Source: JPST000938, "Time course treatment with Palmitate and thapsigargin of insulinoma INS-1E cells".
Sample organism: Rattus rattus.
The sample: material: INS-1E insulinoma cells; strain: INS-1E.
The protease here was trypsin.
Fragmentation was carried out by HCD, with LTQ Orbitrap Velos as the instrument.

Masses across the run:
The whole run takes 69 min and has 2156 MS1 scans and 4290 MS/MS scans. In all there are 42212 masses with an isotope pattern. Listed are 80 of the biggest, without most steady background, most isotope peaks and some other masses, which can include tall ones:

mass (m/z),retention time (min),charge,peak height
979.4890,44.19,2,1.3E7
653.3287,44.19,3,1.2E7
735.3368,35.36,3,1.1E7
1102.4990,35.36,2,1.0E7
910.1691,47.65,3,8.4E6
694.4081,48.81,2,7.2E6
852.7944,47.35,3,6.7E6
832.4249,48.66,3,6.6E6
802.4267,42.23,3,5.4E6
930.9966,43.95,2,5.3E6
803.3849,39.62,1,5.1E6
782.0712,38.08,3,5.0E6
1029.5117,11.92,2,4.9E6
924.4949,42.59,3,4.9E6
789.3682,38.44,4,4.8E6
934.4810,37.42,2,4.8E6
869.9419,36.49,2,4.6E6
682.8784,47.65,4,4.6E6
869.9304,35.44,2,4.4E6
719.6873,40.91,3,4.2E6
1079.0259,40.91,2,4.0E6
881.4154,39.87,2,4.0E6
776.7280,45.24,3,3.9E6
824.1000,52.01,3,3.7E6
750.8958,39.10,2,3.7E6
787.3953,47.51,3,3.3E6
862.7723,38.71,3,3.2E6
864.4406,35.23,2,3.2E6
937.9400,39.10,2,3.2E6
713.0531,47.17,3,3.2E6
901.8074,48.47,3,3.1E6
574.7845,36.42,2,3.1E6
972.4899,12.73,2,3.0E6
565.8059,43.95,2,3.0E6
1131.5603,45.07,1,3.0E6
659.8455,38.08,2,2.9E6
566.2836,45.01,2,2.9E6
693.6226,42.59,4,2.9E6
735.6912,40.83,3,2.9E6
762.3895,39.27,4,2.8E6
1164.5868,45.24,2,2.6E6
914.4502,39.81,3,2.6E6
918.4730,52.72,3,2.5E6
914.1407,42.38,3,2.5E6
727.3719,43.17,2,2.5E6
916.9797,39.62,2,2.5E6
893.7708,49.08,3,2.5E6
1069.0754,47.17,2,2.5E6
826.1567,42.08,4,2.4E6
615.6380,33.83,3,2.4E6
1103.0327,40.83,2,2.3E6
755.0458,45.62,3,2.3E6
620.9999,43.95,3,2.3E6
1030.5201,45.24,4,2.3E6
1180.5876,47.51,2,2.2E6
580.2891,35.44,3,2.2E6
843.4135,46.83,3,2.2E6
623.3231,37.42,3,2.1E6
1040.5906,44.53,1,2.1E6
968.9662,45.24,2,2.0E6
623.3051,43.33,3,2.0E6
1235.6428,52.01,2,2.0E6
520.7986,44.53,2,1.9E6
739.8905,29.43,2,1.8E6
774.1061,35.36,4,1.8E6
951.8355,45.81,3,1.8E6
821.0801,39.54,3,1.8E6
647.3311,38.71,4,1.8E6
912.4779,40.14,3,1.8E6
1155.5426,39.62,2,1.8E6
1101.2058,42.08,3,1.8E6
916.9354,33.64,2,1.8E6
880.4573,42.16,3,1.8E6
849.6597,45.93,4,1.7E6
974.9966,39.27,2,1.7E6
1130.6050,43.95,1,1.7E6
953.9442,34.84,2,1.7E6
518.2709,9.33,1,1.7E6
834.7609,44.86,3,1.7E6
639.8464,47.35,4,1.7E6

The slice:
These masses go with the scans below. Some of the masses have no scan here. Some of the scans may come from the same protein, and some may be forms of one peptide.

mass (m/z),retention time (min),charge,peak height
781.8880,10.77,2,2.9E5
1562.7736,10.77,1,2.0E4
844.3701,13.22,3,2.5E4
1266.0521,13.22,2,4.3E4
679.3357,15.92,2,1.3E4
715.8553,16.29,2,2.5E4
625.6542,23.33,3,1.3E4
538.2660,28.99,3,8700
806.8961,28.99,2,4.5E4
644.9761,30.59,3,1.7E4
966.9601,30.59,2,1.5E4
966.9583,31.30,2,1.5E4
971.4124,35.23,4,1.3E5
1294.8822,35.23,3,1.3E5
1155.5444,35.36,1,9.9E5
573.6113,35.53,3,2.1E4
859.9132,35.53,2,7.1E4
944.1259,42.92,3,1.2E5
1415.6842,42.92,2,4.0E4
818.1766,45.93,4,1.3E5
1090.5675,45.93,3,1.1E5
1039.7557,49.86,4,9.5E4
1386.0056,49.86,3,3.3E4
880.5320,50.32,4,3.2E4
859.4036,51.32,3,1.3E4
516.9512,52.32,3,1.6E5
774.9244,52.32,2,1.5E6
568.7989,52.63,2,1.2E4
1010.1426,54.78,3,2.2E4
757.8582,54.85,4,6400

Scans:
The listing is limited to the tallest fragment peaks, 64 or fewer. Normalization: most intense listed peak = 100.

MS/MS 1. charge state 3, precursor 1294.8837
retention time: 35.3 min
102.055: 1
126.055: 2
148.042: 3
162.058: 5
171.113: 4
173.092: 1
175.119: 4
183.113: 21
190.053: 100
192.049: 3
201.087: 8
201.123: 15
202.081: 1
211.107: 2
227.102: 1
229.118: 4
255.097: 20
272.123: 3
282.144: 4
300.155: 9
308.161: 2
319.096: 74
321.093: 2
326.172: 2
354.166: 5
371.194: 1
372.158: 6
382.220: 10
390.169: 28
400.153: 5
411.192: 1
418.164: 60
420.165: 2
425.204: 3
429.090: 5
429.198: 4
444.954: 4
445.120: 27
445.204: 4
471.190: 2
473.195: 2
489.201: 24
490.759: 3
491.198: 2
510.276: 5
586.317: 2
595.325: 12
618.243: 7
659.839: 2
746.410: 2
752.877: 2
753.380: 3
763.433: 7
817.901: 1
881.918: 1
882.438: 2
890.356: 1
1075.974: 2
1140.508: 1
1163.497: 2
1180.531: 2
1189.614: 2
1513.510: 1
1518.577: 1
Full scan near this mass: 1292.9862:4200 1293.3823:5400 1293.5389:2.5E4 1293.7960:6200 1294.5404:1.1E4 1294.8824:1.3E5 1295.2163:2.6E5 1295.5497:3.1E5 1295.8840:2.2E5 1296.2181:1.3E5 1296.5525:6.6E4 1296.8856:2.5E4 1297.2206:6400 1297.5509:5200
Ranking: {"[Acetyl]-M[Oxidation]EVAEANSPTEEEEEEEEEEGEEPISEPRPHTR": 0.90}
From: BRISC and BRCA1-A complex member 1 (Babam1, A6K9T2, Rattus norvegicus)
Annotation:
102.055: 1 = immonium E
126.055: 2 = unassigned
148.042: 3 = unassigned
162.058: 5 = a1
171.113: 4 = int(VA)
173.092: 1 = int(AE-CO)
175.119: 4 = y1
183.113: 21 = int(IS-H2O)
190.053: 100 = b1
192.049: 3 = unassigned
201.087: 8 = int(AE)
201.123: 15 = int(IS)
202.081: 1 = int(NS)
211.107: 2 = int(EV-H2O)
227.102: 1 = int(EP)
229.118: 4 = int(EV)
255.097: 20 = b2-CH4SO
272.123: 3 = int(AEA)
282.144: 4 = int(EVA-H2O)
300.155: 9 = int(EVA)
308.161: 2 = unassigned
319.096: 74 = b2
321.093: 2 = unassigned
326.172: 2 = unassigned
354.166: 5 = b3-CH4SO
371.194: 1 = int(VAEA)
372.158: 6 = unassigned
382.220: 10 = y6(2+)
390.169: 28 = a3
400.153: 5 = b3-H2O
411.192: 1 = unassigned
418.164: 60 = b3
420.165: 2 = unassigned
425.204: 3 = b4-CH4SO
429.090: 5 = unassigned
429.198: 4 = int(EVAE)
444.954: 4 = unassigned
445.120: 27 = unassigned
445.204: 4 = unassigned
471.190: 2 = b4-H2O
473.195: 2 = unassigned
489.201: 24 = b4
490.759: 3 = unassigned
491.198: 2 = unassigned
510.276: 5 = y4
586.317: 2 = y10-H2O(2+)
595.325: 12 = y10(2+)
618.243: 7 = b5
659.839: 2 = unassigned
746.410: 2 = y6-NH3
752.877: 2 = y13(2+)
753.380: 3 = y13(2+) isotope
763.433: 7 = y6
817.901: 1 = unassigned
881.918: 1 = y15(2+)
882.438: 2 = unassigned
890.356: 1 = b8
1075.974: 2 = unassigned
1140.508: 1 = unassigned
1163.497: 2 = unassigned
1180.531: 2 = unassigned
1189.614: 2 = unassigned
1513.510: 1 = unassigned
1518.577: 1 = unassigned

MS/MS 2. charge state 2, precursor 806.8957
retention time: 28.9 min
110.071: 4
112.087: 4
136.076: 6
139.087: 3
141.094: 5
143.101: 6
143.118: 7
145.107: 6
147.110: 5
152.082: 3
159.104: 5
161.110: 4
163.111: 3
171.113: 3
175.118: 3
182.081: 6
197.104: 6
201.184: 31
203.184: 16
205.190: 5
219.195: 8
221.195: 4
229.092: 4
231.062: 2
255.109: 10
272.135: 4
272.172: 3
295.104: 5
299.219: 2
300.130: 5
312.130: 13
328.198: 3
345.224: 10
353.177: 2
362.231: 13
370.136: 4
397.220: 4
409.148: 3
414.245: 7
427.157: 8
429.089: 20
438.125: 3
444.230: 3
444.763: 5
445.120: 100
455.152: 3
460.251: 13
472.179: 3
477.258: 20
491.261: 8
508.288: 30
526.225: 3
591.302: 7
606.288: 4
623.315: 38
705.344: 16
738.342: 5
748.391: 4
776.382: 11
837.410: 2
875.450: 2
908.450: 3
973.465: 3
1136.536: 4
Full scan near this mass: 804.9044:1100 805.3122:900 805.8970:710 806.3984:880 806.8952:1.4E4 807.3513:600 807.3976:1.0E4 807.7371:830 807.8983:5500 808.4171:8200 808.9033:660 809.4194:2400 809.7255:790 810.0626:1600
Ranking: {"[iTRAQ8plex]-GDNNAVDDRGLY": 0.99}
From: Signal peptidase complex catalytic subunit SEC11A (Sec11a, P42667, Rattus norvegicus)
Annotation:
110.071: 4 = unassigned
112.087: 4 = immonium R-NH3
136.076: 6 = immonium Y
139.087: 3 = unassigned
141.094: 5 = unassigned
143.101: 6 = unassigned
143.118: 7 = unassigned
145.107: 6 = unassigned
147.110: 5 = unassigned
152.082: 3 = unassigned
159.104: 5 = unassigned
161.110: 4 = unassigned
163.111: 3 = unassigned
171.113: 3 = unassigned
175.118: 3 = unassigned
182.081: 6 = y1
197.104: 6 = unassigned
201.184: 31 = unassigned
203.184: 16 = unassigned
205.190: 5 = unassigned
219.195: 8 = unassigned
221.195: 4 = unassigned
229.092: 4 = unassigned
231.062: 2 = unassigned
255.109: 10 = unassigned
272.135: 4 = unassigned
272.172: 3 = unassigned
295.104: 5 = unassigned
299.219: 2 = unassigned
300.130: 5 = int(NNA)
312.130: 13 = unassigned
328.198: 3 = unassigned
345.224: 10 = unassigned
353.177: 2 = unassigned
362.231: 13 = b1
370.136: 4 = unassigned
397.220: 4 = unassigned
409.148: 3 = unassigned
414.245: 7 = unassigned
427.157: 8 = unassigned
429.089: 20 = unassigned
438.125: 3 = unassigned
444.230: 3 = unassigned
444.763: 5 = unassigned
445.120: 100 = unassigned
455.152: 3 = unassigned
460.251: 13 = unassigned
472.179: 3 = unassigned
477.258: 20 = b2
491.261: 8 = y4-NH3
508.288: 30 = y4
526.225: 3 = unassigned
591.302: 7 = b3
606.288: 4 = y5-NH3
623.315: 38 = y5
705.344: 16 = b4
738.342: 5 = y6
748.391: 4 = a5
776.382: 11 = b5
837.410: 2 = y7
875.450: 2 = b6
908.450: 3 = y8
973.465: 3 = b7-NH3
1136.536: 4 = y10

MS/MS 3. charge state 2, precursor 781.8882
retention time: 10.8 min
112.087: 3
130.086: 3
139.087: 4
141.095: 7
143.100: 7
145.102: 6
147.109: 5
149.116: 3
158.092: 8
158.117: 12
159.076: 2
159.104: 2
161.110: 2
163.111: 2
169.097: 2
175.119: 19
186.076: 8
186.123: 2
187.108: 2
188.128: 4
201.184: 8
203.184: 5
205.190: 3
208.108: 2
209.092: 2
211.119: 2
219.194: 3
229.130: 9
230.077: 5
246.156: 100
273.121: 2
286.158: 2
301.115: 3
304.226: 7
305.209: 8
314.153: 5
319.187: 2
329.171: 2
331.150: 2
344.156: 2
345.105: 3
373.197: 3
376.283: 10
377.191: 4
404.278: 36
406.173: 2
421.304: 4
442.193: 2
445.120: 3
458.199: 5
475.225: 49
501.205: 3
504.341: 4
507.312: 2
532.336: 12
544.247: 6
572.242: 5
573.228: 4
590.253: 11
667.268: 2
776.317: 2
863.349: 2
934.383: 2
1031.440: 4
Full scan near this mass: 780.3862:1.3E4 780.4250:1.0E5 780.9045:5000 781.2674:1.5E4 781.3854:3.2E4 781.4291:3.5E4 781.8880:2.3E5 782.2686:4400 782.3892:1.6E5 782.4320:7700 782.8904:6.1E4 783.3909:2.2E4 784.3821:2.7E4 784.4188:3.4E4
Ranking: {"[iTRAQ8plex]-VQPASGEN[Deamidated]GGDAR": 0.99}
From: Oxysterol-binding protein (Osbp, D4A9D8, Rattus norvegicus)
Annotation:
112.087: 3 = immonium R-NH3
130.086: 3 = unassigned
139.087: 4 = unassigned
141.095: 7 = unassigned
143.100: 7 = unassigned
145.102: 6 = unassigned
147.109: 5 = unassigned
149.116: 3 = unassigned
158.092: 8 = y1-NH3
158.117: 12 = unassigned
159.076: 2 = int(AS)
159.104: 2 = unassigned
161.110: 2 = unassigned
163.111: 2 = unassigned
169.097: 2 = int(PA)
175.119: 19 = y1
186.076: 8 = unassigned
186.123: 2 = unassigned
187.108: 2 = unassigned
188.128: 4 = unassigned
201.184: 8 = unassigned
203.184: 5 = unassigned
205.190: 3 = unassigned
208.108: 2 = unassigned
209.092: 2 = unassigned
211.119: 2 = unassigned
219.194: 3 = unassigned
229.130: 9 = y2-NH3
230.077: 5 = int(N[Deamidated]GG)
246.156: 100 = y2
273.121: 2 = unassigned
286.158: 2 = unassigned
301.115: 3 = int(GGDA)
304.226: 7 = unassigned
305.209: 8 = intact tag
314.153: 5 = unassigned
319.187: 2 = unassigned
329.171: 2 = unassigned
331.150: 2 = unassigned
344.156: 2 = y3-NH3
345.105: 3 = int(N[Deamidated]GGD)
373.197: 3 = unassigned
376.283: 10 = a1
377.191: 4 = unassigned
404.278: 36 = b1
406.173: 2 = unassigned
421.304: 4 = unassigned
442.193: 2 = int(PASGE)
445.120: 3 = unassigned
458.199: 5 = y5-NH3
475.225: 49 = y5
501.205: 3 = unassigned
504.341: 4 = a2
507.312: 2 = unassigned
532.336: 12 = b2
544.247: 6 = unassigned
572.242: 5 = y6-H2O
573.228: 4 = y6-NH3
590.253: 11 = y6
667.268: 2 = unassigned
776.317: 2 = y8
863.349: 2 = y9
934.383: 2 = y10
1031.440: 4 = y11

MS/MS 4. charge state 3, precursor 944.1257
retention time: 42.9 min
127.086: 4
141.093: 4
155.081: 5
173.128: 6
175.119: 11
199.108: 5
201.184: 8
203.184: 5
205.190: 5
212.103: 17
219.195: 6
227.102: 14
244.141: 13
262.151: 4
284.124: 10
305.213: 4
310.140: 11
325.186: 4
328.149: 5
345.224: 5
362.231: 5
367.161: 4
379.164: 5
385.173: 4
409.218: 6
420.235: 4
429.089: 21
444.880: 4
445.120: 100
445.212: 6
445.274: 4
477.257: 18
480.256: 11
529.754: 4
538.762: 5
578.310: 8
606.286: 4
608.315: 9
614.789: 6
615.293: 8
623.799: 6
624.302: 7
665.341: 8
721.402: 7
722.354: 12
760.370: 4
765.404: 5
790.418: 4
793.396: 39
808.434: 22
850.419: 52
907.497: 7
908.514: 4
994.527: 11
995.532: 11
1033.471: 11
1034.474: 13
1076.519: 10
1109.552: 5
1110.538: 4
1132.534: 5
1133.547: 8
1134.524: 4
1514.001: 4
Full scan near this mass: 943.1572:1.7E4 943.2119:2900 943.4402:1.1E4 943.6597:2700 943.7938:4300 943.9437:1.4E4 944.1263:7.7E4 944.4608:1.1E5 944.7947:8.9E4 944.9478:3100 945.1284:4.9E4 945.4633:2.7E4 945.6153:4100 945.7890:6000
Ranking: {"[iTRAQ8plex]-GDTSGAGPETSLEGGTDSVSLQAFSR": 0.99}
From: RNA-binding protein 10 (Rbm10, P70501, Rattus norvegicus)
Annotation:
127.086: 4 = int(GP-CO)
141.093: 4 = unassigned
155.081: 5 = int(GP)
173.128: 6 = unassigned
175.119: 11 = y1
199.108: 5 = int(PE-CO)
201.184: 8 = unassigned
203.184: 5 = unassigned
205.190: 5 = unassigned
212.103: 17 = unassigned
219.195: 6 = unassigned
227.102: 14 = int(PE)
244.141: 13 = y2-H2O
262.151: 4 = y2
284.124: 10 = int(GPE)
305.213: 4 = intact tag
310.140: 11 = int(PET-H2O)
325.186: 4 = unassigned
328.149: 5 = int(PET)
345.224: 5 = unassigned
362.231: 5 = b1
367.161: 4 = unassigned
379.164: 5 = unassigned
385.173: 4 = int(GPET)
409.218: 6 = y3
420.235: 4 = unassigned
429.089: 21 = unassigned
444.880: 4 = unassigned
445.120: 100 = unassigned
445.212: 6 = unassigned
445.274: 4 = unassigned
477.257: 18 = b2
480.256: 11 = y4
529.754: 4 = unassigned
538.762: 5 = unassigned
578.310: 8 = b3
606.286: 4 = unassigned
608.315: 9 = y5
614.789: 6 = unassigned
615.293: 8 = unassigned
623.799: 6 = unassigned
624.302: 7 = unassigned
665.341: 8 = b4
721.402: 7 = y6
722.354: 12 = b5
760.370: 4 = unassigned
765.404: 5 = a6
790.418: 4 = y7-H2O
793.396: 39 = b6
808.434: 22 = y7
850.419: 52 = b7
907.497: 7 = y8
908.514: 4 = y8 isotope
994.527: 11 = y9
995.532: 11 = y9 isotope
1033.471: 11 = unassigned
1034.474: 13 = unassigned
1076.519: 10 = b9
1109.552: 5 = y10
1110.538: 4 = y10 isotope
1132.534: 5 = unassigned
1133.547: 8 = unassigned
1134.524: 4 = unassigned
1514.001: 4 = unassigned

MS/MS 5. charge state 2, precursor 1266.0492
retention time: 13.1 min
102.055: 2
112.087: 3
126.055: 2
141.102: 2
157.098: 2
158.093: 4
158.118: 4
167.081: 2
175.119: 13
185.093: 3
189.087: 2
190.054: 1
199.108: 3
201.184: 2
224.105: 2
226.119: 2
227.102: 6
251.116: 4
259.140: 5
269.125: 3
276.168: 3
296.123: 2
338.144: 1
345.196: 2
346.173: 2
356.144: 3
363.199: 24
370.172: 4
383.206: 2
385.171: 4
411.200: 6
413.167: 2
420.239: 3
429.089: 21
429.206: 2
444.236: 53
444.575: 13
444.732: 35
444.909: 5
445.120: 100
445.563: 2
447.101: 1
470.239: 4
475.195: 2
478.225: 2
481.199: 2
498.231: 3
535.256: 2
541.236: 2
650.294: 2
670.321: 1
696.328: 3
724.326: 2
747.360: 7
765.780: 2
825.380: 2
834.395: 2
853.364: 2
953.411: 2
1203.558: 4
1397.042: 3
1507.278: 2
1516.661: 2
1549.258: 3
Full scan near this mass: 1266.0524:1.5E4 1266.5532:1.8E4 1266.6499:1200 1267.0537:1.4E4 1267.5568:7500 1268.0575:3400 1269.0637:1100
Ranking: {"[Acetyl]-M[Oxidation]ERSPEEGAGPEPSGQSPATDSTR": 0.90}
From: Extended synaptotagmin-1 (Esyt1, Q9Z1X1, Rattus norvegicus)
Annotation:
102.055: 2 = immonium E
112.087: 3 = immonium R-NH3
126.055: 2 = unassigned
141.102: 2 = unassigned
157.098: 2 = unassigned
158.093: 4 = y1-NH3
158.118: 4 = unassigned
167.081: 2 = unassigned
175.119: 13 = y1
185.093: 3 = unassigned
189.087: 2 = unassigned
190.054: 1 = b1
199.108: 3 = unassigned
201.184: 2 = unassigned
224.105: 2 = unassigned
226.119: 2 = unassigned
227.102: 6 = unassigned
251.116: 4 = unassigned
259.140: 5 = y2-NH3
269.125: 3 = unassigned
276.168: 3 = y2
296.123: 2 = unassigned
338.144: 1 = unassigned
345.196: 2 = unassigned
346.173: 2 = y3-NH3
356.144: 3 = unassigned
363.199: 24 = y3
370.172: 4 = unassigned
383.206: 2 = unassigned
385.171: 4 = unassigned
411.200: 6 = b3-CH4SO
413.167: 2 = unassigned
420.239: 3 = unassigned
429.089: 21 = unassigned
429.206: 2 = unassigned
444.236: 53 = unassigned
444.575: 13 = unassigned
444.732: 35 = unassigned
444.909: 5 = unassigned
445.120: 100 = unassigned
445.563: 2 = unassigned
447.101: 1 = unassigned
470.239: 4 = unassigned
475.195: 2 = b3
478.225: 2 = y4
481.199: 2 = unassigned
498.231: 3 = b4-CH4SO
535.256: 2 = unassigned
541.236: 2 = unassigned
650.294: 2 = unassigned
670.321: 1 = unassigned
696.328: 3 = unassigned
724.326: 2 = b6-CH4SO
747.360: 7 = y7
765.780: 2 = unassigned
825.380: 2 = unassigned
834.395: 2 = y8
853.364: 2 = b7-CH4SO
953.411: 2 = unassigned
1203.558: 4 = y12
1397.042: 3 = unassigned
1507.278: 2 = unassigned
1516.661: 2 = unassigned
1549.258: 3 = unassigned

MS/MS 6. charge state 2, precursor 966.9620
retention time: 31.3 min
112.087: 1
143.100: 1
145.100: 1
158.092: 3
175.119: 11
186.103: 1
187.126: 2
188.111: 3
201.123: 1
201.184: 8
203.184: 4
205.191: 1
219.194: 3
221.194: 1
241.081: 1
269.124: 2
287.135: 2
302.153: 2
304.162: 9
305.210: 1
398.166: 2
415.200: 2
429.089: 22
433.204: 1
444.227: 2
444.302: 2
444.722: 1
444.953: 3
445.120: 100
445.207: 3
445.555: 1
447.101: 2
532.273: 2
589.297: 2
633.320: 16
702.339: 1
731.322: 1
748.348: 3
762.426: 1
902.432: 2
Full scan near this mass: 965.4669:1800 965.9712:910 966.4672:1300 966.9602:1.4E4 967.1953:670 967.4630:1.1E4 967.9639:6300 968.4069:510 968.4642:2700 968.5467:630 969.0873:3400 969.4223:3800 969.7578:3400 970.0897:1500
Ranking: {"[Acetyl]-ASK[iTRAQ8plex]EM[Oxidation]FEDTVEER": 0.99}
From: Histone-binding protein RBBP7 (Rbbp7, Q71UF4, Rattus norvegicus)
Annotation:
112.087: 1 = immonium R-NH3
143.100: 1 = unassigned
145.100: 1 = unassigned
158.092: 3 = y1-NH3
175.119: 11 = y1
186.103: 1 = unassigned
187.126: 2 = unassigned
188.111: 3 = unassigned
201.123: 1 = unassigned
201.184: 8 = unassigned
203.184: 4 = unassigned
205.191: 1 = unassigned
219.194: 3 = unassigned
221.194: 1 = unassigned
241.081: 1 = unassigned
269.124: 2 = unassigned
287.135: 2 = y2-NH3
302.153: 2 = unassigned
304.162: 9 = y2
305.210: 1 = intact tag
398.166: 2 = unassigned
415.200: 2 = y3-H2O
429.089: 22 = unassigned
433.204: 1 = y3
444.227: 2 = unassigned
444.302: 2 = unassigned
444.722: 1 = unassigned
444.953: 3 = unassigned
445.120: 100 = unassigned
445.207: 3 = unassigned
445.555: 1 = unassigned
447.101: 2 = unassigned
532.273: 2 = y4
589.297: 2 = unassigned
633.320: 16 = y5
702.339: 1 = unassigned
731.322: 1 = y6-NH3
748.348: 3 = y6
762.426: 1 = b4
902.432: 2 = unassigned

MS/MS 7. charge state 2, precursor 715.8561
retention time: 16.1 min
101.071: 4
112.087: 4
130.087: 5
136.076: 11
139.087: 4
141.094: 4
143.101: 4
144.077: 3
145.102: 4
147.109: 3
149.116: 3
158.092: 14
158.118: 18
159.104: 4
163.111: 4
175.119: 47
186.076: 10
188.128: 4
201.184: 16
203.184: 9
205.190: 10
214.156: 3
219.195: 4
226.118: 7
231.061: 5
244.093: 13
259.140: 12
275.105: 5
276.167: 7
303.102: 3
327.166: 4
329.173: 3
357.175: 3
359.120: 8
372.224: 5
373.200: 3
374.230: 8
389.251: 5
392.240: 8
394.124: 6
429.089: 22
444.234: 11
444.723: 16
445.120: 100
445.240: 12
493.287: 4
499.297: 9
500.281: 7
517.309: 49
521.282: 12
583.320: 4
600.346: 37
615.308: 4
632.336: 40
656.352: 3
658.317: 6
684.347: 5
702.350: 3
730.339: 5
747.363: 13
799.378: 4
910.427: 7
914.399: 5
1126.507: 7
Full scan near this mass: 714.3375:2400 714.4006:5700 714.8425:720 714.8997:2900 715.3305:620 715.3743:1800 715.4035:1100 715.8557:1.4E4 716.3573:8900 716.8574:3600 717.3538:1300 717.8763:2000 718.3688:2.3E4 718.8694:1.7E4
Ranking: {"[iTRAQ8plex]-SEYN[Deamidated]DQLTR": 0.99}
From: Carnitine O-palmitoyltransferase 2, mitochondrial (Cpt2, P18886, Rattus norvegicus)
Annotation:
101.071: 4 = immonium Q
112.087: 4 = immonium R-NH3
130.087: 5 = unassigned
136.076: 11 = immonium Y
139.087: 4 = unassigned
141.094: 4 = unassigned
143.101: 4 = unassigned
144.077: 3 = unassigned
145.102: 4 = unassigned
147.109: 3 = unassigned
149.116: 3 = unassigned
158.092: 14 = y1-NH3
158.118: 18 = unassigned
159.104: 4 = unassigned
163.111: 4 = unassigned
175.119: 47 = y1
186.076: 10 = unassigned
188.128: 4 = unassigned
201.184: 16 = unassigned
203.184: 9 = unassigned
205.190: 10 = unassigned
214.156: 3 = unassigned
219.195: 4 = unassigned
226.118: 7 = unassigned
231.061: 5 = int(N[Deamidated]D)
244.093: 13 = int(DQ)
259.140: 12 = y2-NH3
275.105: 5 = unassigned
276.167: 7 = y2
303.102: 3 = unassigned
327.166: 4 = unassigned
329.173: 3 = unassigned
357.175: 3 = int(DQL)
359.120: 8 = int(N[Deamidated]DQ)
372.224: 5 = y3-NH3
373.200: 3 = unassigned
374.230: 8 = unassigned
389.251: 5 = y3
392.240: 8 = b1
394.124: 6 = int(YN[Deamidated]D)
429.089: 22 = unassigned
444.234: 11 = unassigned
444.723: 16 = unassigned
445.120: 100 = unassigned
445.240: 12 = unassigned
493.287: 4 = a2
499.297: 9 = y4-H2O
500.281: 7 = y4-NH3
517.309: 49 = y4
521.282: 12 = b2
583.320: 4 = unassigned
600.346: 37 = unassigned
615.308: 4 = y5-NH3
632.336: 40 = y5
656.352: 3 = a3
658.317: 6 = unassigned
684.347: 5 = b3
702.350: 3 = unassigned
730.339: 5 = y6-NH3
747.363: 13 = y6
799.378: 4 = b4
910.427: 7 = y7
914.399: 5 = b5
1126.507: 7 = unassigned

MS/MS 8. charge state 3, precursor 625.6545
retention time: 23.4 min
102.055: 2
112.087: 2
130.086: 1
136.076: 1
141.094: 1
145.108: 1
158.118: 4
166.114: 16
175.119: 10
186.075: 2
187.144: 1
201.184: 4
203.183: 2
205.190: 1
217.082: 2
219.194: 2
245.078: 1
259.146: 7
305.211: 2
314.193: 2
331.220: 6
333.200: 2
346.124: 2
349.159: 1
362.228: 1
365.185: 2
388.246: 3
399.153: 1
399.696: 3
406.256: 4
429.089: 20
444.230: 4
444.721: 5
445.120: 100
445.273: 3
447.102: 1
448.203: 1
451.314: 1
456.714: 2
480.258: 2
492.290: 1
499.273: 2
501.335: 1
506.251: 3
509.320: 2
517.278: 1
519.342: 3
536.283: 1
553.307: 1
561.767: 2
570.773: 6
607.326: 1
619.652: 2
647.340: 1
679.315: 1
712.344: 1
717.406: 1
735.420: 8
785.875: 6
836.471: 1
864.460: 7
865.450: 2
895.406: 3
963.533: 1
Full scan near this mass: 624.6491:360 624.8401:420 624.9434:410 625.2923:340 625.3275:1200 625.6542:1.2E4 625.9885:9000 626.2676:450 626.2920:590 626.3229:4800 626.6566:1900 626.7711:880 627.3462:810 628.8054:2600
Ranking: {"[iTRAQ8plex]-TLTDEVNS[Dehydrated]PDADRR": 0.85}
From: SWI/SNF related, matrix associated, actin dependent regulator of chromatin, subfamily c, member 2 (Smarcc2, D4A510, Rattus norvegicus)
Annotation:
102.055: 2 = immonium E
112.087: 2 = immonium R-NH3
130.086: 1 = unassigned
136.076: 1 = unassigned
141.094: 1 = unassigned
145.108: 1 = unassigned
158.118: 4 = unassigned
166.114: 16 = y2(2+)
175.119: 10 = y1
186.075: 2 = unassigned
187.144: 1 = unassigned
201.184: 4 = unassigned
203.183: 2 = unassigned
205.190: 1 = unassigned
217.082: 2 = unassigned
219.194: 2 = unassigned
245.078: 1 = unassigned
259.146: 7 = y4(2+)
305.211: 2 = intact tag
314.193: 2 = y2-NH3
331.220: 6 = y2
333.200: 2 = unassigned
346.124: 2 = int(TDE)
349.159: 1 = unassigned
362.228: 1 = unassigned
365.185: 2 = y6(2+)
388.246: 3 = unassigned
399.153: 1 = int(PDAD)
399.696: 3 = y7(2+)
406.256: 4 = b1
429.089: 20 = unassigned
444.230: 4 = unassigned
444.721: 5 = unassigned
445.120: 100 = unassigned
445.273: 3 = unassigned
447.102: 1 = unassigned
448.203: 1 = y8-NH3(2+)
451.314: 1 = unassigned
456.714: 2 = y8(2+)
480.258: 2 = unassigned
492.290: 1 = unassigned
499.273: 2 = y4-H2O
501.335: 1 = b2-H2O
506.251: 3 = y9(2+)
509.320: 2 = unassigned
517.278: 1 = y4
519.342: 3 = b2
536.283: 1 = unassigned
553.307: 1 = unassigned
561.767: 2 = y10-H2O(2+)
570.773: 6 = y10(2+)
607.326: 1 = unassigned
619.652: 2 = p-H2O(3+)
647.340: 1 = unassigned
679.315: 1 = unassigned
712.344: 1 = y6-NH3
717.406: 1 = b4-H2O
735.420: 8 = b4
785.875: 6 = unassigned
836.471: 1 = a5
864.460: 7 = b5
865.450: 2 = b5 isotope
895.406: 3 = y8-NH3
963.533: 1 = b6

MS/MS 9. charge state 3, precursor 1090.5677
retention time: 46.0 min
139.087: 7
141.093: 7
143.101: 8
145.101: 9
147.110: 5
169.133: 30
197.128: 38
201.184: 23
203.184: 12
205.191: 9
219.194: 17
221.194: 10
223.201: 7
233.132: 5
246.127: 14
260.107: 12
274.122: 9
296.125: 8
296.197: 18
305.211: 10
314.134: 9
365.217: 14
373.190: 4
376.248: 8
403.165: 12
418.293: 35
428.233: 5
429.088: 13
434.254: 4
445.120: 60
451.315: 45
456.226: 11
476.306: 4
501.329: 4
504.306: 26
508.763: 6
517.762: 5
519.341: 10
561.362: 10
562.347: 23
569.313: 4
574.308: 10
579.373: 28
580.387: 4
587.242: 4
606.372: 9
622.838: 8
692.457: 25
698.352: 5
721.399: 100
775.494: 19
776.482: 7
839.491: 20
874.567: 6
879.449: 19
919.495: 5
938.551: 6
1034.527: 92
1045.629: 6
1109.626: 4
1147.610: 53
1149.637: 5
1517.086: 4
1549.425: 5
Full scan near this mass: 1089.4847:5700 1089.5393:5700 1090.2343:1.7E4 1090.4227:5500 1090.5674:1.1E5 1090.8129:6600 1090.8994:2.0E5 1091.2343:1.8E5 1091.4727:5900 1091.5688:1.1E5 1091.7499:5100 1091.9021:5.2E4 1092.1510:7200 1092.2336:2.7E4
Ranking: {"[iTRAQ8plex]-LTSDPTDIPVVC[Carbamidomethyl]LESDNGNVM[Oxidation]IQK[iTRAQ8plex]": 0.99}
From: Ragulator complex protein LAMTOR5 (Lamtor5, D3ZF11, Rattus norvegicus)
Annotation:
139.087: 7 = unassigned
141.093: 7 = unassigned
143.101: 8 = unassigned
145.101: 9 = unassigned
147.110: 5 = unassigned
169.133: 30 = int(PV-CO)
197.128: 38 = int(PV)
201.184: 23 = unassigned
203.184: 12 = unassigned
205.191: 9 = unassigned
219.194: 17 = unassigned
221.194: 10 = unassigned
223.201: 7 = unassigned
233.132: 5 = unassigned
246.127: 14 = int(C[Carbamidomethyl]L-CO)
260.107: 12 = int(VC[Carbamidomethyl])
274.122: 9 = int(C[Carbamidomethyl]L)
296.125: 8 = int(DPT-H2O)
296.197: 18 = int(PVV)
305.211: 10 = intact tag
314.134: 9 = int(DPT)
365.217: 14 = unassigned
373.190: 4 = int(VC[Carbamidomethyl]L)
376.248: 8 = unassigned
403.165: 12 = int(C[Carbamidomethyl]LE)
418.293: 35 = b1
428.233: 5 = unassigned
429.088: 13 = unassigned
434.254: 4 = unassigned
445.120: 60 = unassigned
451.315: 45 = y1
456.226: 11 = int(PVVC[Carbamidomethyl])
476.306: 4 = unassigned
501.329: 4 = b2-H2O
504.306: 26 = unassigned
508.763: 6 = unassigned
517.762: 5 = unassigned
519.341: 10 = b2
561.362: 10 = y2-H2O
562.347: 23 = y2-NH3
569.313: 4 = int(PVVC[Carbamidomethyl]L)
574.308: 10 = unassigned
579.373: 28 = y2
580.387: 4 = y2 isotope
587.242: 4 = unassigned
606.372: 9 = b3
622.838: 8 = unassigned
692.457: 25 = y3
698.352: 5 = int(PVVC[Carbamidomethyl]LE)
721.399: 100 = b4
775.494: 19 = y4-CH4SO
776.482: 7 = unassigned
839.491: 20 = y4
874.567: 6 = y5-CH4SO
879.449: 19 = unassigned
919.495: 5 = b6
938.551: 6 = y5
1034.527: 92 = b7
1045.629: 6 = y7-CH4SO
1109.626: 4 = y7
1147.610: 53 = b8
1149.637: 5 = unassigned
1517.086: 4 = unassigned
1549.425: 5 = unassigned

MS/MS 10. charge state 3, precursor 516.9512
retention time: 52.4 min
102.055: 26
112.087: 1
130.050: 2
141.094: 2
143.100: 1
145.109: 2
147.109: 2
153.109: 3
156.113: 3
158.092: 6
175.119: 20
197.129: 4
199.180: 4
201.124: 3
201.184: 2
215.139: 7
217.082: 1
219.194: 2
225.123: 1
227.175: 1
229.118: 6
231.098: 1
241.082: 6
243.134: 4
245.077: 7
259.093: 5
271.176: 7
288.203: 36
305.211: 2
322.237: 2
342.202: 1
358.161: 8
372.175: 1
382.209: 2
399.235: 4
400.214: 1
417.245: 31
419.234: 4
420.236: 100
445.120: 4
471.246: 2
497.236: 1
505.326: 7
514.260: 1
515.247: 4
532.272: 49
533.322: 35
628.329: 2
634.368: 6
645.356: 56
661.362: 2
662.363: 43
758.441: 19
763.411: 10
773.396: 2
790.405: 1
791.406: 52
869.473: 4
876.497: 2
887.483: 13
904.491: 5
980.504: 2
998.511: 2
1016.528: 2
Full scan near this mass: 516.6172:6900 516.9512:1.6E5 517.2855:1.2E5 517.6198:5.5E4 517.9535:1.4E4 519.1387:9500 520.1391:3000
Ranking: {"[iTRAQ8plex]-DIEEIIDELR": 0.99}
From: NADH dehydrogenase [ubiquinone] flavoprotein 2, mitochondrial (Ndufv2, P19234, Rattus norvegicus)
Annotation:
102.055: 26 = immonium E
112.087: 1 = immonium R-NH3
130.050: 2 = unassigned
141.094: 2 = unassigned
143.100: 1 = unassigned
145.109: 2 = unassigned
147.109: 2 = unassigned
153.109: 3 = unassigned
156.113: 3 = unassigned
158.092: 6 = y1-NH3
175.119: 20 = y1
197.129: 4 = unassigned
199.180: 4 = int(II-CO)
201.124: 3 = int(ID-CO)
201.184: 2 = unassigned
215.139: 7 = int(IE-CO)
217.082: 1 = int(DE-CO)
219.194: 2 = unassigned
225.123: 1 = int(IE-H2O)
227.175: 1 = int(II)
229.118: 6 = int(ID)
231.098: 1 = int(EE-CO)
241.082: 6 = int(EE-H2O)
243.134: 4 = int(IE)
245.077: 7 = int(DE)
259.093: 5 = int(EE)
271.176: 7 = y2-NH3
288.203: 36 = y2
305.211: 2 = intact tag
322.237: 2 = unassigned
342.202: 1 = int(IID)
358.161: 8 = int(IDE)
372.175: 1 = int(IEE)
382.209: 2 = unassigned
399.235: 4 = y3-H2O
400.214: 1 = y3-NH3
417.245: 31 = y3
419.234: 4 = unassigned
420.236: 100 = b1
445.120: 4 = unassigned
471.246: 2 = int(EIID)
497.236: 1 = unassigned
505.326: 7 = a2
514.260: 1 = y4-H2O
515.247: 4 = y4-NH3
532.272: 49 = y4
533.322: 35 = b2
628.329: 2 = y5-NH3
634.368: 6 = a3
645.356: 56 = y5
661.362: 2 = unassigned
662.363: 43 = b3
758.441: 19 = y6
763.411: 10 = a4
773.396: 2 = b4-H2O
790.405: 1 = unassigned
791.406: 52 = b4
869.473: 4 = y7-H2O
876.497: 2 = a5
887.483: 13 = y7
904.491: 5 = b5
980.504: 2 = unassigned
998.511: 2 = y8-H2O
1016.528: 2 = y8

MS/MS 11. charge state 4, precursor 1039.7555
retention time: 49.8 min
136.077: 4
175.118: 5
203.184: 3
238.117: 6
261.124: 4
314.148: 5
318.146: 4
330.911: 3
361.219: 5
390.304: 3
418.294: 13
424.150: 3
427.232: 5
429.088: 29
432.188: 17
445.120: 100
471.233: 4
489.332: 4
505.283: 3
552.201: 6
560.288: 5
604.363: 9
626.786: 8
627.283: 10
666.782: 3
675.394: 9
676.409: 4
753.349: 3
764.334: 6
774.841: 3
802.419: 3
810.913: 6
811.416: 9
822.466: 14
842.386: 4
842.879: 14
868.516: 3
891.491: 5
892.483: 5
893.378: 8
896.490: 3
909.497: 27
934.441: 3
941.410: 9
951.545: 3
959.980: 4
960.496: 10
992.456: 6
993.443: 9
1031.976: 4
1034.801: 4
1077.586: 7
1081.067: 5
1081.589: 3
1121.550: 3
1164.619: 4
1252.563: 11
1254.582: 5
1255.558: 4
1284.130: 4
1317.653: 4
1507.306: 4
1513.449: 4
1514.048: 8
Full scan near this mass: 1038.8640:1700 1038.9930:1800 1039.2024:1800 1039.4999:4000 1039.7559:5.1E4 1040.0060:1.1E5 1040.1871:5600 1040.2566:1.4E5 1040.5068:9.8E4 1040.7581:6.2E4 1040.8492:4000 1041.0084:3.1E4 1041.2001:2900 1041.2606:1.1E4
Ranking: {"[iTRAQ8plex]-IADAFSPASVDNQLNAQLAAGNPGYNPYVEC[Carbamidomethyl]QDSVR": 0.90}
From: Lipolysis-stimulated lipoprotein receptor (Lsr, Q9WU74, Rattus norvegicus)
Annotation:
136.077: 4 = immonium Y
175.118: 5 = y1
203.184: 3 = unassigned
238.117: 6 = unassigned
261.124: 4 = unassigned
314.148: 5 = int(NAQ)
318.146: 4 = int(PGY)
330.911: 3 = unassigned
361.219: 5 = y3
390.304: 3 = a1
418.294: 13 = b1
424.150: 3 = unassigned
427.232: 5 = int(QLNA)
429.088: 29 = unassigned
432.188: 17 = int(NPGY)
445.120: 100 = unassigned
471.233: 4 = unassigned
489.332: 4 = b2
505.283: 3 = unassigned
552.201: 6 = unassigned
560.288: 5 = unassigned
604.363: 9 = b3
626.786: 8 = y10(2+)
627.283: 10 = y10(2+) isotope
666.782: 3 = unassigned
675.394: 9 = b4
676.409: 4 = unassigned
753.349: 3 = unassigned
764.334: 6 = y6
774.841: 3 = unassigned
802.419: 3 = unassigned
810.913: 6 = unassigned
811.416: 9 = unassigned
822.466: 14 = b5
842.386: 4 = unassigned
842.879: 14 = unassigned
868.516: 3 = unassigned
891.491: 5 = b6-H2O
892.483: 5 = b6-H2O isotope
893.378: 8 = y7
896.490: 3 = unassigned
909.497: 27 = b6
934.441: 3 = unassigned
941.410: 9 = unassigned
951.545: 3 = unassigned
959.980: 4 = unassigned
960.496: 10 = unassigned
992.456: 6 = y8
993.443: 9 = unassigned
1031.976: 4 = unassigned
1034.801: 4 = unassigned
1077.586: 7 = b8
1081.067: 5 = unassigned
1081.589: 3 = unassigned
1121.550: 3 = unassigned
1164.619: 4 = b9
1252.563: 11 = y10
1254.582: 5 = unassigned
1255.558: 4 = unassigned
1284.130: 4 = unassigned
1317.653: 4 = unassigned
1507.306: 4 = unassigned
1513.449: 4 = unassigned
1514.048: 8 = unassigned

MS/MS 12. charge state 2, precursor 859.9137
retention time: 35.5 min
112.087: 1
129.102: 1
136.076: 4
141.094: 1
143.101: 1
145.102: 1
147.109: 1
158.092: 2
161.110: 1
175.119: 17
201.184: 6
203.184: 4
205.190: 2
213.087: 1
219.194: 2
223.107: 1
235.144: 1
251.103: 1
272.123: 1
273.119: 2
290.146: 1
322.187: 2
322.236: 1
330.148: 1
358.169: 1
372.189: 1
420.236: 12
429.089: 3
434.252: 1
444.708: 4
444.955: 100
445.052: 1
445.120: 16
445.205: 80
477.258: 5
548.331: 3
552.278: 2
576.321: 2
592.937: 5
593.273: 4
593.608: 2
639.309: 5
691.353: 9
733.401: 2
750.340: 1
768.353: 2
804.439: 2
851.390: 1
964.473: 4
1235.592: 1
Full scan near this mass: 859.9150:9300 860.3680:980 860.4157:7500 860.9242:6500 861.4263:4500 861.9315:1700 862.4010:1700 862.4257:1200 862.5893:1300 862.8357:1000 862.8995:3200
Ranking: {"[iTRAQ8plex]-DGVDLM[Oxidation]ESYVDR": 0.99}
From: Meiosis regulator for oocyte development (Mios, D3Z9C0, Rattus norvegicus)
Annotation:
112.087: 1 = immonium R-NH3
129.102: 1 = unassigned
136.076: 4 = immonium Y
141.094: 1 = unassigned
143.101: 1 = unassigned
145.102: 1 = unassigned
147.109: 1 = unassigned
158.092: 2 = y1-NH3
161.110: 1 = unassigned
175.119: 17 = y1
201.184: 6 = unassigned
203.184: 4 = unassigned
205.190: 2 = unassigned
213.087: 1 = unassigned
219.194: 2 = unassigned
223.107: 1 = unassigned
235.144: 1 = unassigned
251.103: 1 = unassigned
272.123: 1 = int(GVD)
273.119: 2 = y2-NH3
290.146: 1 = y2
322.187: 2 = unassigned
322.236: 1 = unassigned
330.148: 1 = unassigned
358.169: 1 = unassigned
372.189: 1 = y3-NH3
420.236: 12 = b1
429.089: 3 = unassigned
434.252: 1 = unassigned
444.708: 4 = unassigned
444.955: 100 = unassigned
445.052: 1 = unassigned
445.120: 16 = unassigned
445.205: 80 = unassigned
477.258: 5 = b2
548.331: 3 = a3
552.278: 2 = y4
576.321: 2 = b3
592.937: 5 = unassigned
593.273: 4 = unassigned
593.608: 2 = unassigned
639.309: 5 = y5
691.353: 9 = b4
733.401: 2 = unassigned
750.340: 1 = y6-H2O
768.353: 2 = y6
804.439: 2 = b5
851.390: 1 = p-NH3(2+)
964.473: 4 = y8-CH4SO
1235.592: 1 = y11-CH4SO

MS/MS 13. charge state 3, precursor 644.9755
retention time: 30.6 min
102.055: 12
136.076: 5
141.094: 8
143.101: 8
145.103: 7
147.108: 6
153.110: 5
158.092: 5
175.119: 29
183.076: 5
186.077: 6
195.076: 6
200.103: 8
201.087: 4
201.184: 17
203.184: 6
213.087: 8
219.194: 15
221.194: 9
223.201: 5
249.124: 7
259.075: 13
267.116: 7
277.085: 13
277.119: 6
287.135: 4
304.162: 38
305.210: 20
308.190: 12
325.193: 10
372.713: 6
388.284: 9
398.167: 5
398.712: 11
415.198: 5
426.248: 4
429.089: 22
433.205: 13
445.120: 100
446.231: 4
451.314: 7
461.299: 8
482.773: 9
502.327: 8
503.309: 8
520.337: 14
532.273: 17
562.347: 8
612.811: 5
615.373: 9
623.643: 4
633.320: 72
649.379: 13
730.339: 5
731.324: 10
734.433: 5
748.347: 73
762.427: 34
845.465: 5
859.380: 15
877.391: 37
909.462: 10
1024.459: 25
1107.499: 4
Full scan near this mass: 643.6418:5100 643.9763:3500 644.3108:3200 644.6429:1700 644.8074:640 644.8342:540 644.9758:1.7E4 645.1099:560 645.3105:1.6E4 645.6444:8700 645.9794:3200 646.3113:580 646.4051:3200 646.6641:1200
Same neutral mass as scan 6, in a different charge state. The peaks in common include that scan's b4, y1, y2, y3, y4, y5 and y6.
Ranking: {"[Acetyl]-ASK[iTRAQ8plex]EM[Oxidation]FEDTVEER": 0.99}
From: Histone-binding protein RBBP7 (Rbbp7, Q71UF4, Rattus norvegicus)
Annotation:
102.055: 12 = immonium E
136.076: 5 = unassigned
141.094: 8 = unassigned
143.101: 8 = unassigned
145.103: 7 = unassigned
147.108: 6 = unassigned
153.110: 5 = unassigned
158.092: 5 = y1-NH3
175.119: 29 = y1
183.076: 5 = b2-H2O
186.077: 6 = unassigned
195.076: 6 = unassigned
200.103: 8 = unassigned
201.087: 4 = b2
201.184: 17 = unassigned
203.184: 6 = unassigned
213.087: 8 = unassigned
219.194: 15 = unassigned
221.194: 9 = unassigned
223.201: 5 = unassigned
249.124: 7 = int(FE-CO)
259.075: 13 = int(EM[Oxidation]-H2O)
267.116: 7 = unassigned
277.085: 13 = int(EM[Oxidation])
277.119: 6 = int(FE)
287.135: 4 = y2-NH3
304.162: 38 = y2
305.210: 20 = intact tag
308.190: 12 = b3-H2O(2+)
325.193: 10 = unassigned
372.713: 6 = b4-H2O(2+)
388.284: 9 = unassigned
398.167: 5 = unassigned
398.712: 11 = unassigned
415.198: 5 = y3-H2O
426.248: 4 = unassigned
429.089: 22 = unassigned
433.205: 13 = y3
445.120: 100 = unassigned
446.231: 4 = b5-H2O(2+)
451.314: 7 = unassigned
461.299: 8 = unassigned
482.773: 9 = unassigned
502.327: 8 = int(SK[iTRAQ8plex]-H2O)
503.309: 8 = unassigned
520.337: 14 = int(SK[iTRAQ8plex])
532.273: 17 = y4
562.347: 8 = int(K[iTRAQ8plex]E)
612.811: 5 = unassigned
615.373: 9 = b3-H2O
623.643: 4 = p-CH4SO(3+)
633.320: 72 = y5
649.379: 13 = int(SK[iTRAQ8plex]E)
730.339: 5 = y6-H2O
731.324: 10 = y6-NH3
734.433: 5 = a4
748.347: 73 = y6
762.427: 34 = b4
845.465: 5 = b5-CH4SO
859.380: 15 = y7-H2O
877.391: 37 = y7
909.462: 10 = b5
1024.459: 25 = y8
1107.499: 4 = y9-CH4SO

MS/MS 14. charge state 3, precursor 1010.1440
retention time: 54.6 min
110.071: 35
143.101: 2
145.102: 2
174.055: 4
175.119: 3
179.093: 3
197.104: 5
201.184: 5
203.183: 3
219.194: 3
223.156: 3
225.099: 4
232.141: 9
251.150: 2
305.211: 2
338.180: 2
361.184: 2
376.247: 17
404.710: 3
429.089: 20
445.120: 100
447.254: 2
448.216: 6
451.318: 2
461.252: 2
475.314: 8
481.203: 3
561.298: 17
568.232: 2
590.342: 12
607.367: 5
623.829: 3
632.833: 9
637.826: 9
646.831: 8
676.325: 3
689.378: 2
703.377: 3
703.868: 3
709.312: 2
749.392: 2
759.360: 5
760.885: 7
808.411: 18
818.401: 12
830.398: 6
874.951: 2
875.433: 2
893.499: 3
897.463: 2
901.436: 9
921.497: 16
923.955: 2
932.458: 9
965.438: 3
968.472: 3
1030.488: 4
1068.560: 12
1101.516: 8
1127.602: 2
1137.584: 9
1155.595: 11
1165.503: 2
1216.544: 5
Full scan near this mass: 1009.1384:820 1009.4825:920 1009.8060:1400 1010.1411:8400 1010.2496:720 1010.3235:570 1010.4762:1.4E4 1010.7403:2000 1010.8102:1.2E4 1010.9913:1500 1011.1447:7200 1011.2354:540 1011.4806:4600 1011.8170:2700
Ranking: {"[iTRAQ8plex]-AVDW[Dioxidation]IFSHIDDLDAEAAM[Oxidation]DISEGR": 0.90}
From: Ubiquitin carboxyl-terminal hydrolase (Usp5, A6ILL7, Rattus norvegicus)
Annotation:
110.071: 35 = immonium H
143.101: 2 = unassigned
145.102: 2 = unassigned
174.055: 4 = unassigned
175.119: 3 = y1
179.093: 3 = unassigned
197.104: 5 = int(SH-CO)
201.184: 5 = unassigned
203.183: 3 = unassigned
219.194: 3 = unassigned
223.156: 3 = int(HI-CO)
225.099: 4 = int(SH)
232.141: 9 = y2
251.150: 2 = int(HI)
305.211: 2 = intact tag
338.180: 2 = int(SHI)
361.184: 2 = y3
376.247: 17 = b1
404.710: 3 = unassigned
429.089: 20 = unassigned
445.120: 100 = unassigned
447.254: 2 = unassigned
448.216: 6 = y4
451.318: 2 = unassigned
461.252: 2 = unassigned
475.314: 8 = b2
481.203: 3 = int(HIDD)
561.298: 17 = y5
568.232: 2 = unassigned
590.342: 12 = b3
607.367: 5 = unassigned
623.829: 3 = unassigned
632.833: 9 = unassigned
637.826: 9 = b8-H2O(2+)
646.831: 8 = b8(2+)
676.325: 3 = y6
689.378: 2 = unassigned
703.377: 3 = b9(2+)
703.868: 3 = b9(2+) isotope
709.312: 2 = unassigned
749.392: 2 = unassigned
759.360: 5 = y7-CH4SO
760.885: 7 = b10(2+)
808.411: 18 = b4
818.401: 12 = b11(2+)
830.398: 6 = y8-CH4SO
874.951: 2 = b12(2+)
875.433: 2 = unassigned
893.499: 3 = a5
897.463: 2 = unassigned
901.436: 9 = y9-CH4SO
921.497: 16 = b5
923.955: 2 = unassigned
932.458: 9 = b13(2+)
965.438: 3 = y9
968.472: 3 = unassigned
1030.488: 4 = y10-CH4SO
1068.560: 12 = b6
1101.516: 8 = y11-CH4SO
1127.602: 2 = a7
1137.584: 9 = b7-H2O
1155.595: 11 = b7
1165.503: 2 = y11
1216.544: 5 = y12-CH4SO

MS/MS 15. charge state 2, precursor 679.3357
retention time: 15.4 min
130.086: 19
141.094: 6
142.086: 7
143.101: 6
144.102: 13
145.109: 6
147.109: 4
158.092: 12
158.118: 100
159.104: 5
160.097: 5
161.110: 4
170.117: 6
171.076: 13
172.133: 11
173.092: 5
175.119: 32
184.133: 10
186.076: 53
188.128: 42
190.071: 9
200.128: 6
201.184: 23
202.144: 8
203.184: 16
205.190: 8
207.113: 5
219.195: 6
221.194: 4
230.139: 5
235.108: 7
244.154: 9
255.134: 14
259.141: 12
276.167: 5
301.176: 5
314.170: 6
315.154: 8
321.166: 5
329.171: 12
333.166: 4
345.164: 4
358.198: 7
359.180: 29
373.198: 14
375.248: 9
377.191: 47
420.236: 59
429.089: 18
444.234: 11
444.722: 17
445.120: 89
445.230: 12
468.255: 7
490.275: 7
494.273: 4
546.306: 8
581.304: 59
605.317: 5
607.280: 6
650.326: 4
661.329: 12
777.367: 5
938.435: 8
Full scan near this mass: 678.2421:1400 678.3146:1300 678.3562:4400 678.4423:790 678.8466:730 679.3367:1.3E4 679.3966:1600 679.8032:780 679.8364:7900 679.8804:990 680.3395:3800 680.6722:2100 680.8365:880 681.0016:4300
Ranking: {"[iTRAQ8plex]-DANGN[Deamidated]SFATR": 0.95}
From: Small ribosomal subunit protein eS4 (Rps4x, P62703, Rattus norvegicus)
Annotation:
130.086: 19 = unassigned
141.094: 6 = unassigned
142.086: 7 = unassigned
143.101: 6 = unassigned
144.102: 13 = unassigned
145.109: 6 = unassigned
147.109: 4 = unassigned
158.092: 12 = y1-NH3
158.118: 100 = unassigned
159.104: 5 = unassigned
160.097: 5 = unassigned
161.110: 4 = unassigned
170.117: 6 = unassigned
171.076: 13 = unassigned
172.133: 11 = unassigned
173.092: 5 = unassigned
175.119: 32 = y1
184.133: 10 = unassigned
186.076: 53 = unassigned
188.128: 42 = unassigned
190.071: 9 = unassigned
200.128: 6 = unassigned
201.184: 23 = unassigned
202.144: 8 = unassigned
203.184: 16 = unassigned
205.190: 8 = unassigned
207.113: 5 = unassigned
219.195: 6 = unassigned
221.194: 4 = unassigned
230.139: 5 = unassigned
235.108: 7 = unassigned
244.154: 9 = unassigned
255.134: 14 = unassigned
259.141: 12 = y2-NH3
276.167: 5 = y2
301.176: 5 = unassigned
314.170: 6 = unassigned
315.154: 8 = unassigned
321.166: 5 = unassigned
329.171: 12 = unassigned
333.166: 4 = unassigned
345.164: 4 = unassigned
358.198: 7 = unassigned
359.180: 29 = unassigned
373.198: 14 = unassigned
375.248: 9 = unassigned
377.191: 47 = unassigned
420.236: 59 = b1
429.089: 18 = unassigned
444.234: 11 = unassigned
444.722: 17 = unassigned
445.120: 89 = unassigned
445.230: 12 = unassigned
468.255: 7 = unassigned
490.275: 7 = unassigned
494.273: 4 = y4
546.306: 8 = unassigned
581.304: 59 = y5
605.317: 5 = b3
607.280: 6 = unassigned
650.326: 4 = unassigned
661.329: 12 = unassigned
777.367: 5 = b5
938.435: 8 = y9

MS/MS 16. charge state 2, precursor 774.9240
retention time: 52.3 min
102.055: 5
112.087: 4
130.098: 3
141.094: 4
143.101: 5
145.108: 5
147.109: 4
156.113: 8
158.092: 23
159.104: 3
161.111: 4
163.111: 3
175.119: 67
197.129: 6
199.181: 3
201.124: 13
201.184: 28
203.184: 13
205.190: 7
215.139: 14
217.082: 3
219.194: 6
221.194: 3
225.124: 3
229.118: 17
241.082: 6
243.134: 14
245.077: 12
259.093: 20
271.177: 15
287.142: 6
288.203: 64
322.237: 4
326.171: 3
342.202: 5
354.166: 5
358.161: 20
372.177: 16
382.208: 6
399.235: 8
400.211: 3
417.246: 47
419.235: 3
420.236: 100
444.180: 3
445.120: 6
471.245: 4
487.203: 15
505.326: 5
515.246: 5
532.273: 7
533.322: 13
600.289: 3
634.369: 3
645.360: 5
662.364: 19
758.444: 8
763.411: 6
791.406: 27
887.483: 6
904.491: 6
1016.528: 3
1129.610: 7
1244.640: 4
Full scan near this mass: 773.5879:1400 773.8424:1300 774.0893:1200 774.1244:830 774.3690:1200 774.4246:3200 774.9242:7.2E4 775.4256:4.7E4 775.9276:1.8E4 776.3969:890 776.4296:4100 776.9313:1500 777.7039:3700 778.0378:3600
The same neutral mass as scan 10, in a different charge state and at about the same time. Recurring here: scan 10's y1, y2, y3, y4, y5, y6, y7 and y8.
Ranking: {"[iTRAQ8plex]-DIEEIIDELR": 0.99}
From: NADH dehydrogenase [ubiquinone] flavoprotein 2, mitochondrial (Ndufv2, P19234, Rattus norvegicus)
Annotation:
102.055: 5 = immonium E
112.087: 4 = immonium R-NH3
130.098: 3 = unassigned
141.094: 4 = unassigned
143.101: 5 = unassigned
145.108: 5 = unassigned
147.109: 4 = unassigned
156.113: 8 = unassigned
158.092: 23 = y1-NH3
159.104: 3 = unassigned
161.111: 4 = unassigned
163.111: 3 = unassigned
175.119: 67 = y1
197.129: 6 = unassigned
199.181: 3 = unassigned
201.124: 13 = int(ID-CO)
201.184: 28 = unassigned
203.184: 13 = unassigned
205.190: 7 = unassigned
215.139: 14 = int(IE-CO)
217.082: 3 = int(DE-CO)
219.194: 6 = unassigned
221.194: 3 = unassigned
225.124: 3 = int(IE-H2O)
229.118: 17 = int(ID)
241.082: 6 = int(EE-H2O)
243.134: 14 = int(IE)
245.077: 12 = int(DE)
259.093: 20 = int(EE)
271.177: 15 = y2-NH3
287.142: 6 = unassigned
288.203: 64 = y2
322.237: 4 = unassigned
326.171: 3 = unassigned
342.202: 5 = int(IID)
354.166: 5 = int(IEE-H2O)
358.161: 20 = int(IDE)
372.177: 16 = int(IEE)
382.208: 6 = unassigned
399.235: 8 = y3-H2O
400.211: 3 = unassigned
417.246: 47 = y3
419.235: 3 = unassigned
420.236: 100 = b1
444.180: 3 = unassigned
445.120: 6 = unassigned
471.245: 4 = int(EIID)
487.203: 15 = unassigned
505.326: 5 = a2
515.246: 5 = y4-NH3
532.273: 7 = y4
533.322: 13 = b2
600.289: 3 = unassigned
634.369: 3 = a3
645.360: 5 = y5
662.364: 19 = b3
758.444: 8 = y6
763.411: 6 = a4
791.406: 27 = b4
887.483: 6 = y7
904.491: 6 = b5
1016.528: 3 = y8
1129.610: 7 = y9
1244.640: 4 = unassigned

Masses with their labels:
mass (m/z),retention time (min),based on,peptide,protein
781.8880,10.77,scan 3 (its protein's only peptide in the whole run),[iTRAQ8plex]-VQPASGEN[Deamidated]GGDAR,Osbp (rests on one peptide)
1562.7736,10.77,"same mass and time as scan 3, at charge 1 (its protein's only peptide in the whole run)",[iTRAQ8plex]-VQPASGEN[Deamidated]GGDAR,Osbp (rests on one peptide)
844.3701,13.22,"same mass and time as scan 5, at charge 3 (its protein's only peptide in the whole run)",[Acetyl]-M[Oxidation]ERSPEEGAGPEPSGQSPATDSTR,Esyt1 (rests on one peptide)
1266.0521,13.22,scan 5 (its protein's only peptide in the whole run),[Acetyl]-M[Oxidation]ERSPEEGAGPEPSGQSPATDSTR,Esyt1 (rests on one peptide)
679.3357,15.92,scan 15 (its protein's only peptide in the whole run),[iTRAQ8plex]-DANGN[Deamidated]SFATR,Rps4x (rests on one peptide)
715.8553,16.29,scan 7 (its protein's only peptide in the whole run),[iTRAQ8plex]-SEYN[Deamidated]DQLTR,Cpt2 (rests on one peptide)
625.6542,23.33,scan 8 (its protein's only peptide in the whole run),[iTRAQ8plex]-TLTDEVNS[Dehydrated]PDADRR,Smarcc2 (rests on one peptide)
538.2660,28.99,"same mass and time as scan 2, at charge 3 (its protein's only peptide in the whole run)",[iTRAQ8plex]-GDNNAVDDRGLY,Sec11a (rests on one peptide)
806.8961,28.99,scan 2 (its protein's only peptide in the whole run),[iTRAQ8plex]-GDNNAVDDRGLY,Sec11a (rests on one peptide)
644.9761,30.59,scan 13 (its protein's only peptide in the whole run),[Acetyl]-ASK[iTRAQ8plex]EM[Oxidation]FEDTVEER,Rbbp7 (rests on one peptide)
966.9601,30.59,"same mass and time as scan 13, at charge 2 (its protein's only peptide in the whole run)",[Acetyl]-ASK[iTRAQ8plex]EM[Oxidation]FEDTVEER,Rbbp7 (rests on one peptide)
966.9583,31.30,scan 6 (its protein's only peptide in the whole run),[Acetyl]-ASK[iTRAQ8plex]EM[Oxidation]FEDTVEER,Rbbp7 (rests on one peptide)
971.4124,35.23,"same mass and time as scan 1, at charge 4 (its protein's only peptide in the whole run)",[Acetyl]-M[Oxidation]EVAEANSPTEEEEEEEEEEGEEPISEPRPHTR,Babam1 (rests on one peptide)
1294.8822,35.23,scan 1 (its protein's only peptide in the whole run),[Acetyl]-M[Oxidation]EVAEANSPTEEEEEEEEEEGEEPISEPRPHTR,Babam1 (rests on one peptide)
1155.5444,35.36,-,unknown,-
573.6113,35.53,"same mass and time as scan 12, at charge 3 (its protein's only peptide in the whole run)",[iTRAQ8plex]-DGVDLM[Oxidation]ESYVDR,Mios (rests on one peptide)
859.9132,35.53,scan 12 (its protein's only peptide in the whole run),[iTRAQ8plex]-DGVDLM[Oxidation]ESYVDR,Mios (rests on one peptide)
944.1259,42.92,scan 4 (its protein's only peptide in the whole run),[iTRAQ8plex]-GDTSGAGPETSLEGGTDSVSLQAFSR,Rbm10 (rests on one peptide)
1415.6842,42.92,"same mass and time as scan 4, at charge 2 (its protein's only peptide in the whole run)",[iTRAQ8plex]-GDTSGAGPETSLEGGTDSVSLQAFSR,Rbm10 (rests on one peptide)
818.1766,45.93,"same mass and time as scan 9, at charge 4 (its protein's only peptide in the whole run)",[iTRAQ8plex]-LTSDPTDIPVVC[Carbamidomethyl]LESDNGNVM[Oxidation]IQK[iTRAQ8plex],Lamtor5 (rests on one peptide)
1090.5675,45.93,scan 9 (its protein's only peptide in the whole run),[iTRAQ8plex]-LTSDPTDIPVVC[Carbamidomethyl]LESDNGNVM[Oxidation]IQK[iTRAQ8plex],Lamtor5 (rests on one peptide)
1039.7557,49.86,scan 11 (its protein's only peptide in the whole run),[iTRAQ8plex]-IADAFSPASVDNQLNAQLAAGNPGYNPYVEC[Carbamidomethyl]QDSVR,Lsr (rests on one peptide)
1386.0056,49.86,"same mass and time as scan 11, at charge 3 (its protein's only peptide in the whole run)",[iTRAQ8plex]-IADAFSPASVDNQLNAQLAAGNPGYNPYVEC[Carbamidomethyl]QDSVR,Lsr (rests on one peptide)
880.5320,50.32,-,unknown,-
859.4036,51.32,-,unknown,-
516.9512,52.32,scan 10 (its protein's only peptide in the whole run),[iTRAQ8plex]-DIEEIIDELR,Ndufv2 (rests on one peptide)
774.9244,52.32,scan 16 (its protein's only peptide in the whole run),[iTRAQ8plex]-DIEEIIDELR,Ndufv2 (rests on one peptide)
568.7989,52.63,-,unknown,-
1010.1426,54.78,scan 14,[iTRAQ8plex]-AVDW[Dioxidation]IFSHIDDLDAEAAM[Oxidation]DISEGR,Usp5
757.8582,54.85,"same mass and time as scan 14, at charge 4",[iTRAQ8plex]-AVDW[Dioxidation]IFSHIDDLDAEAAM[Oxidation]DISEGR,Usp5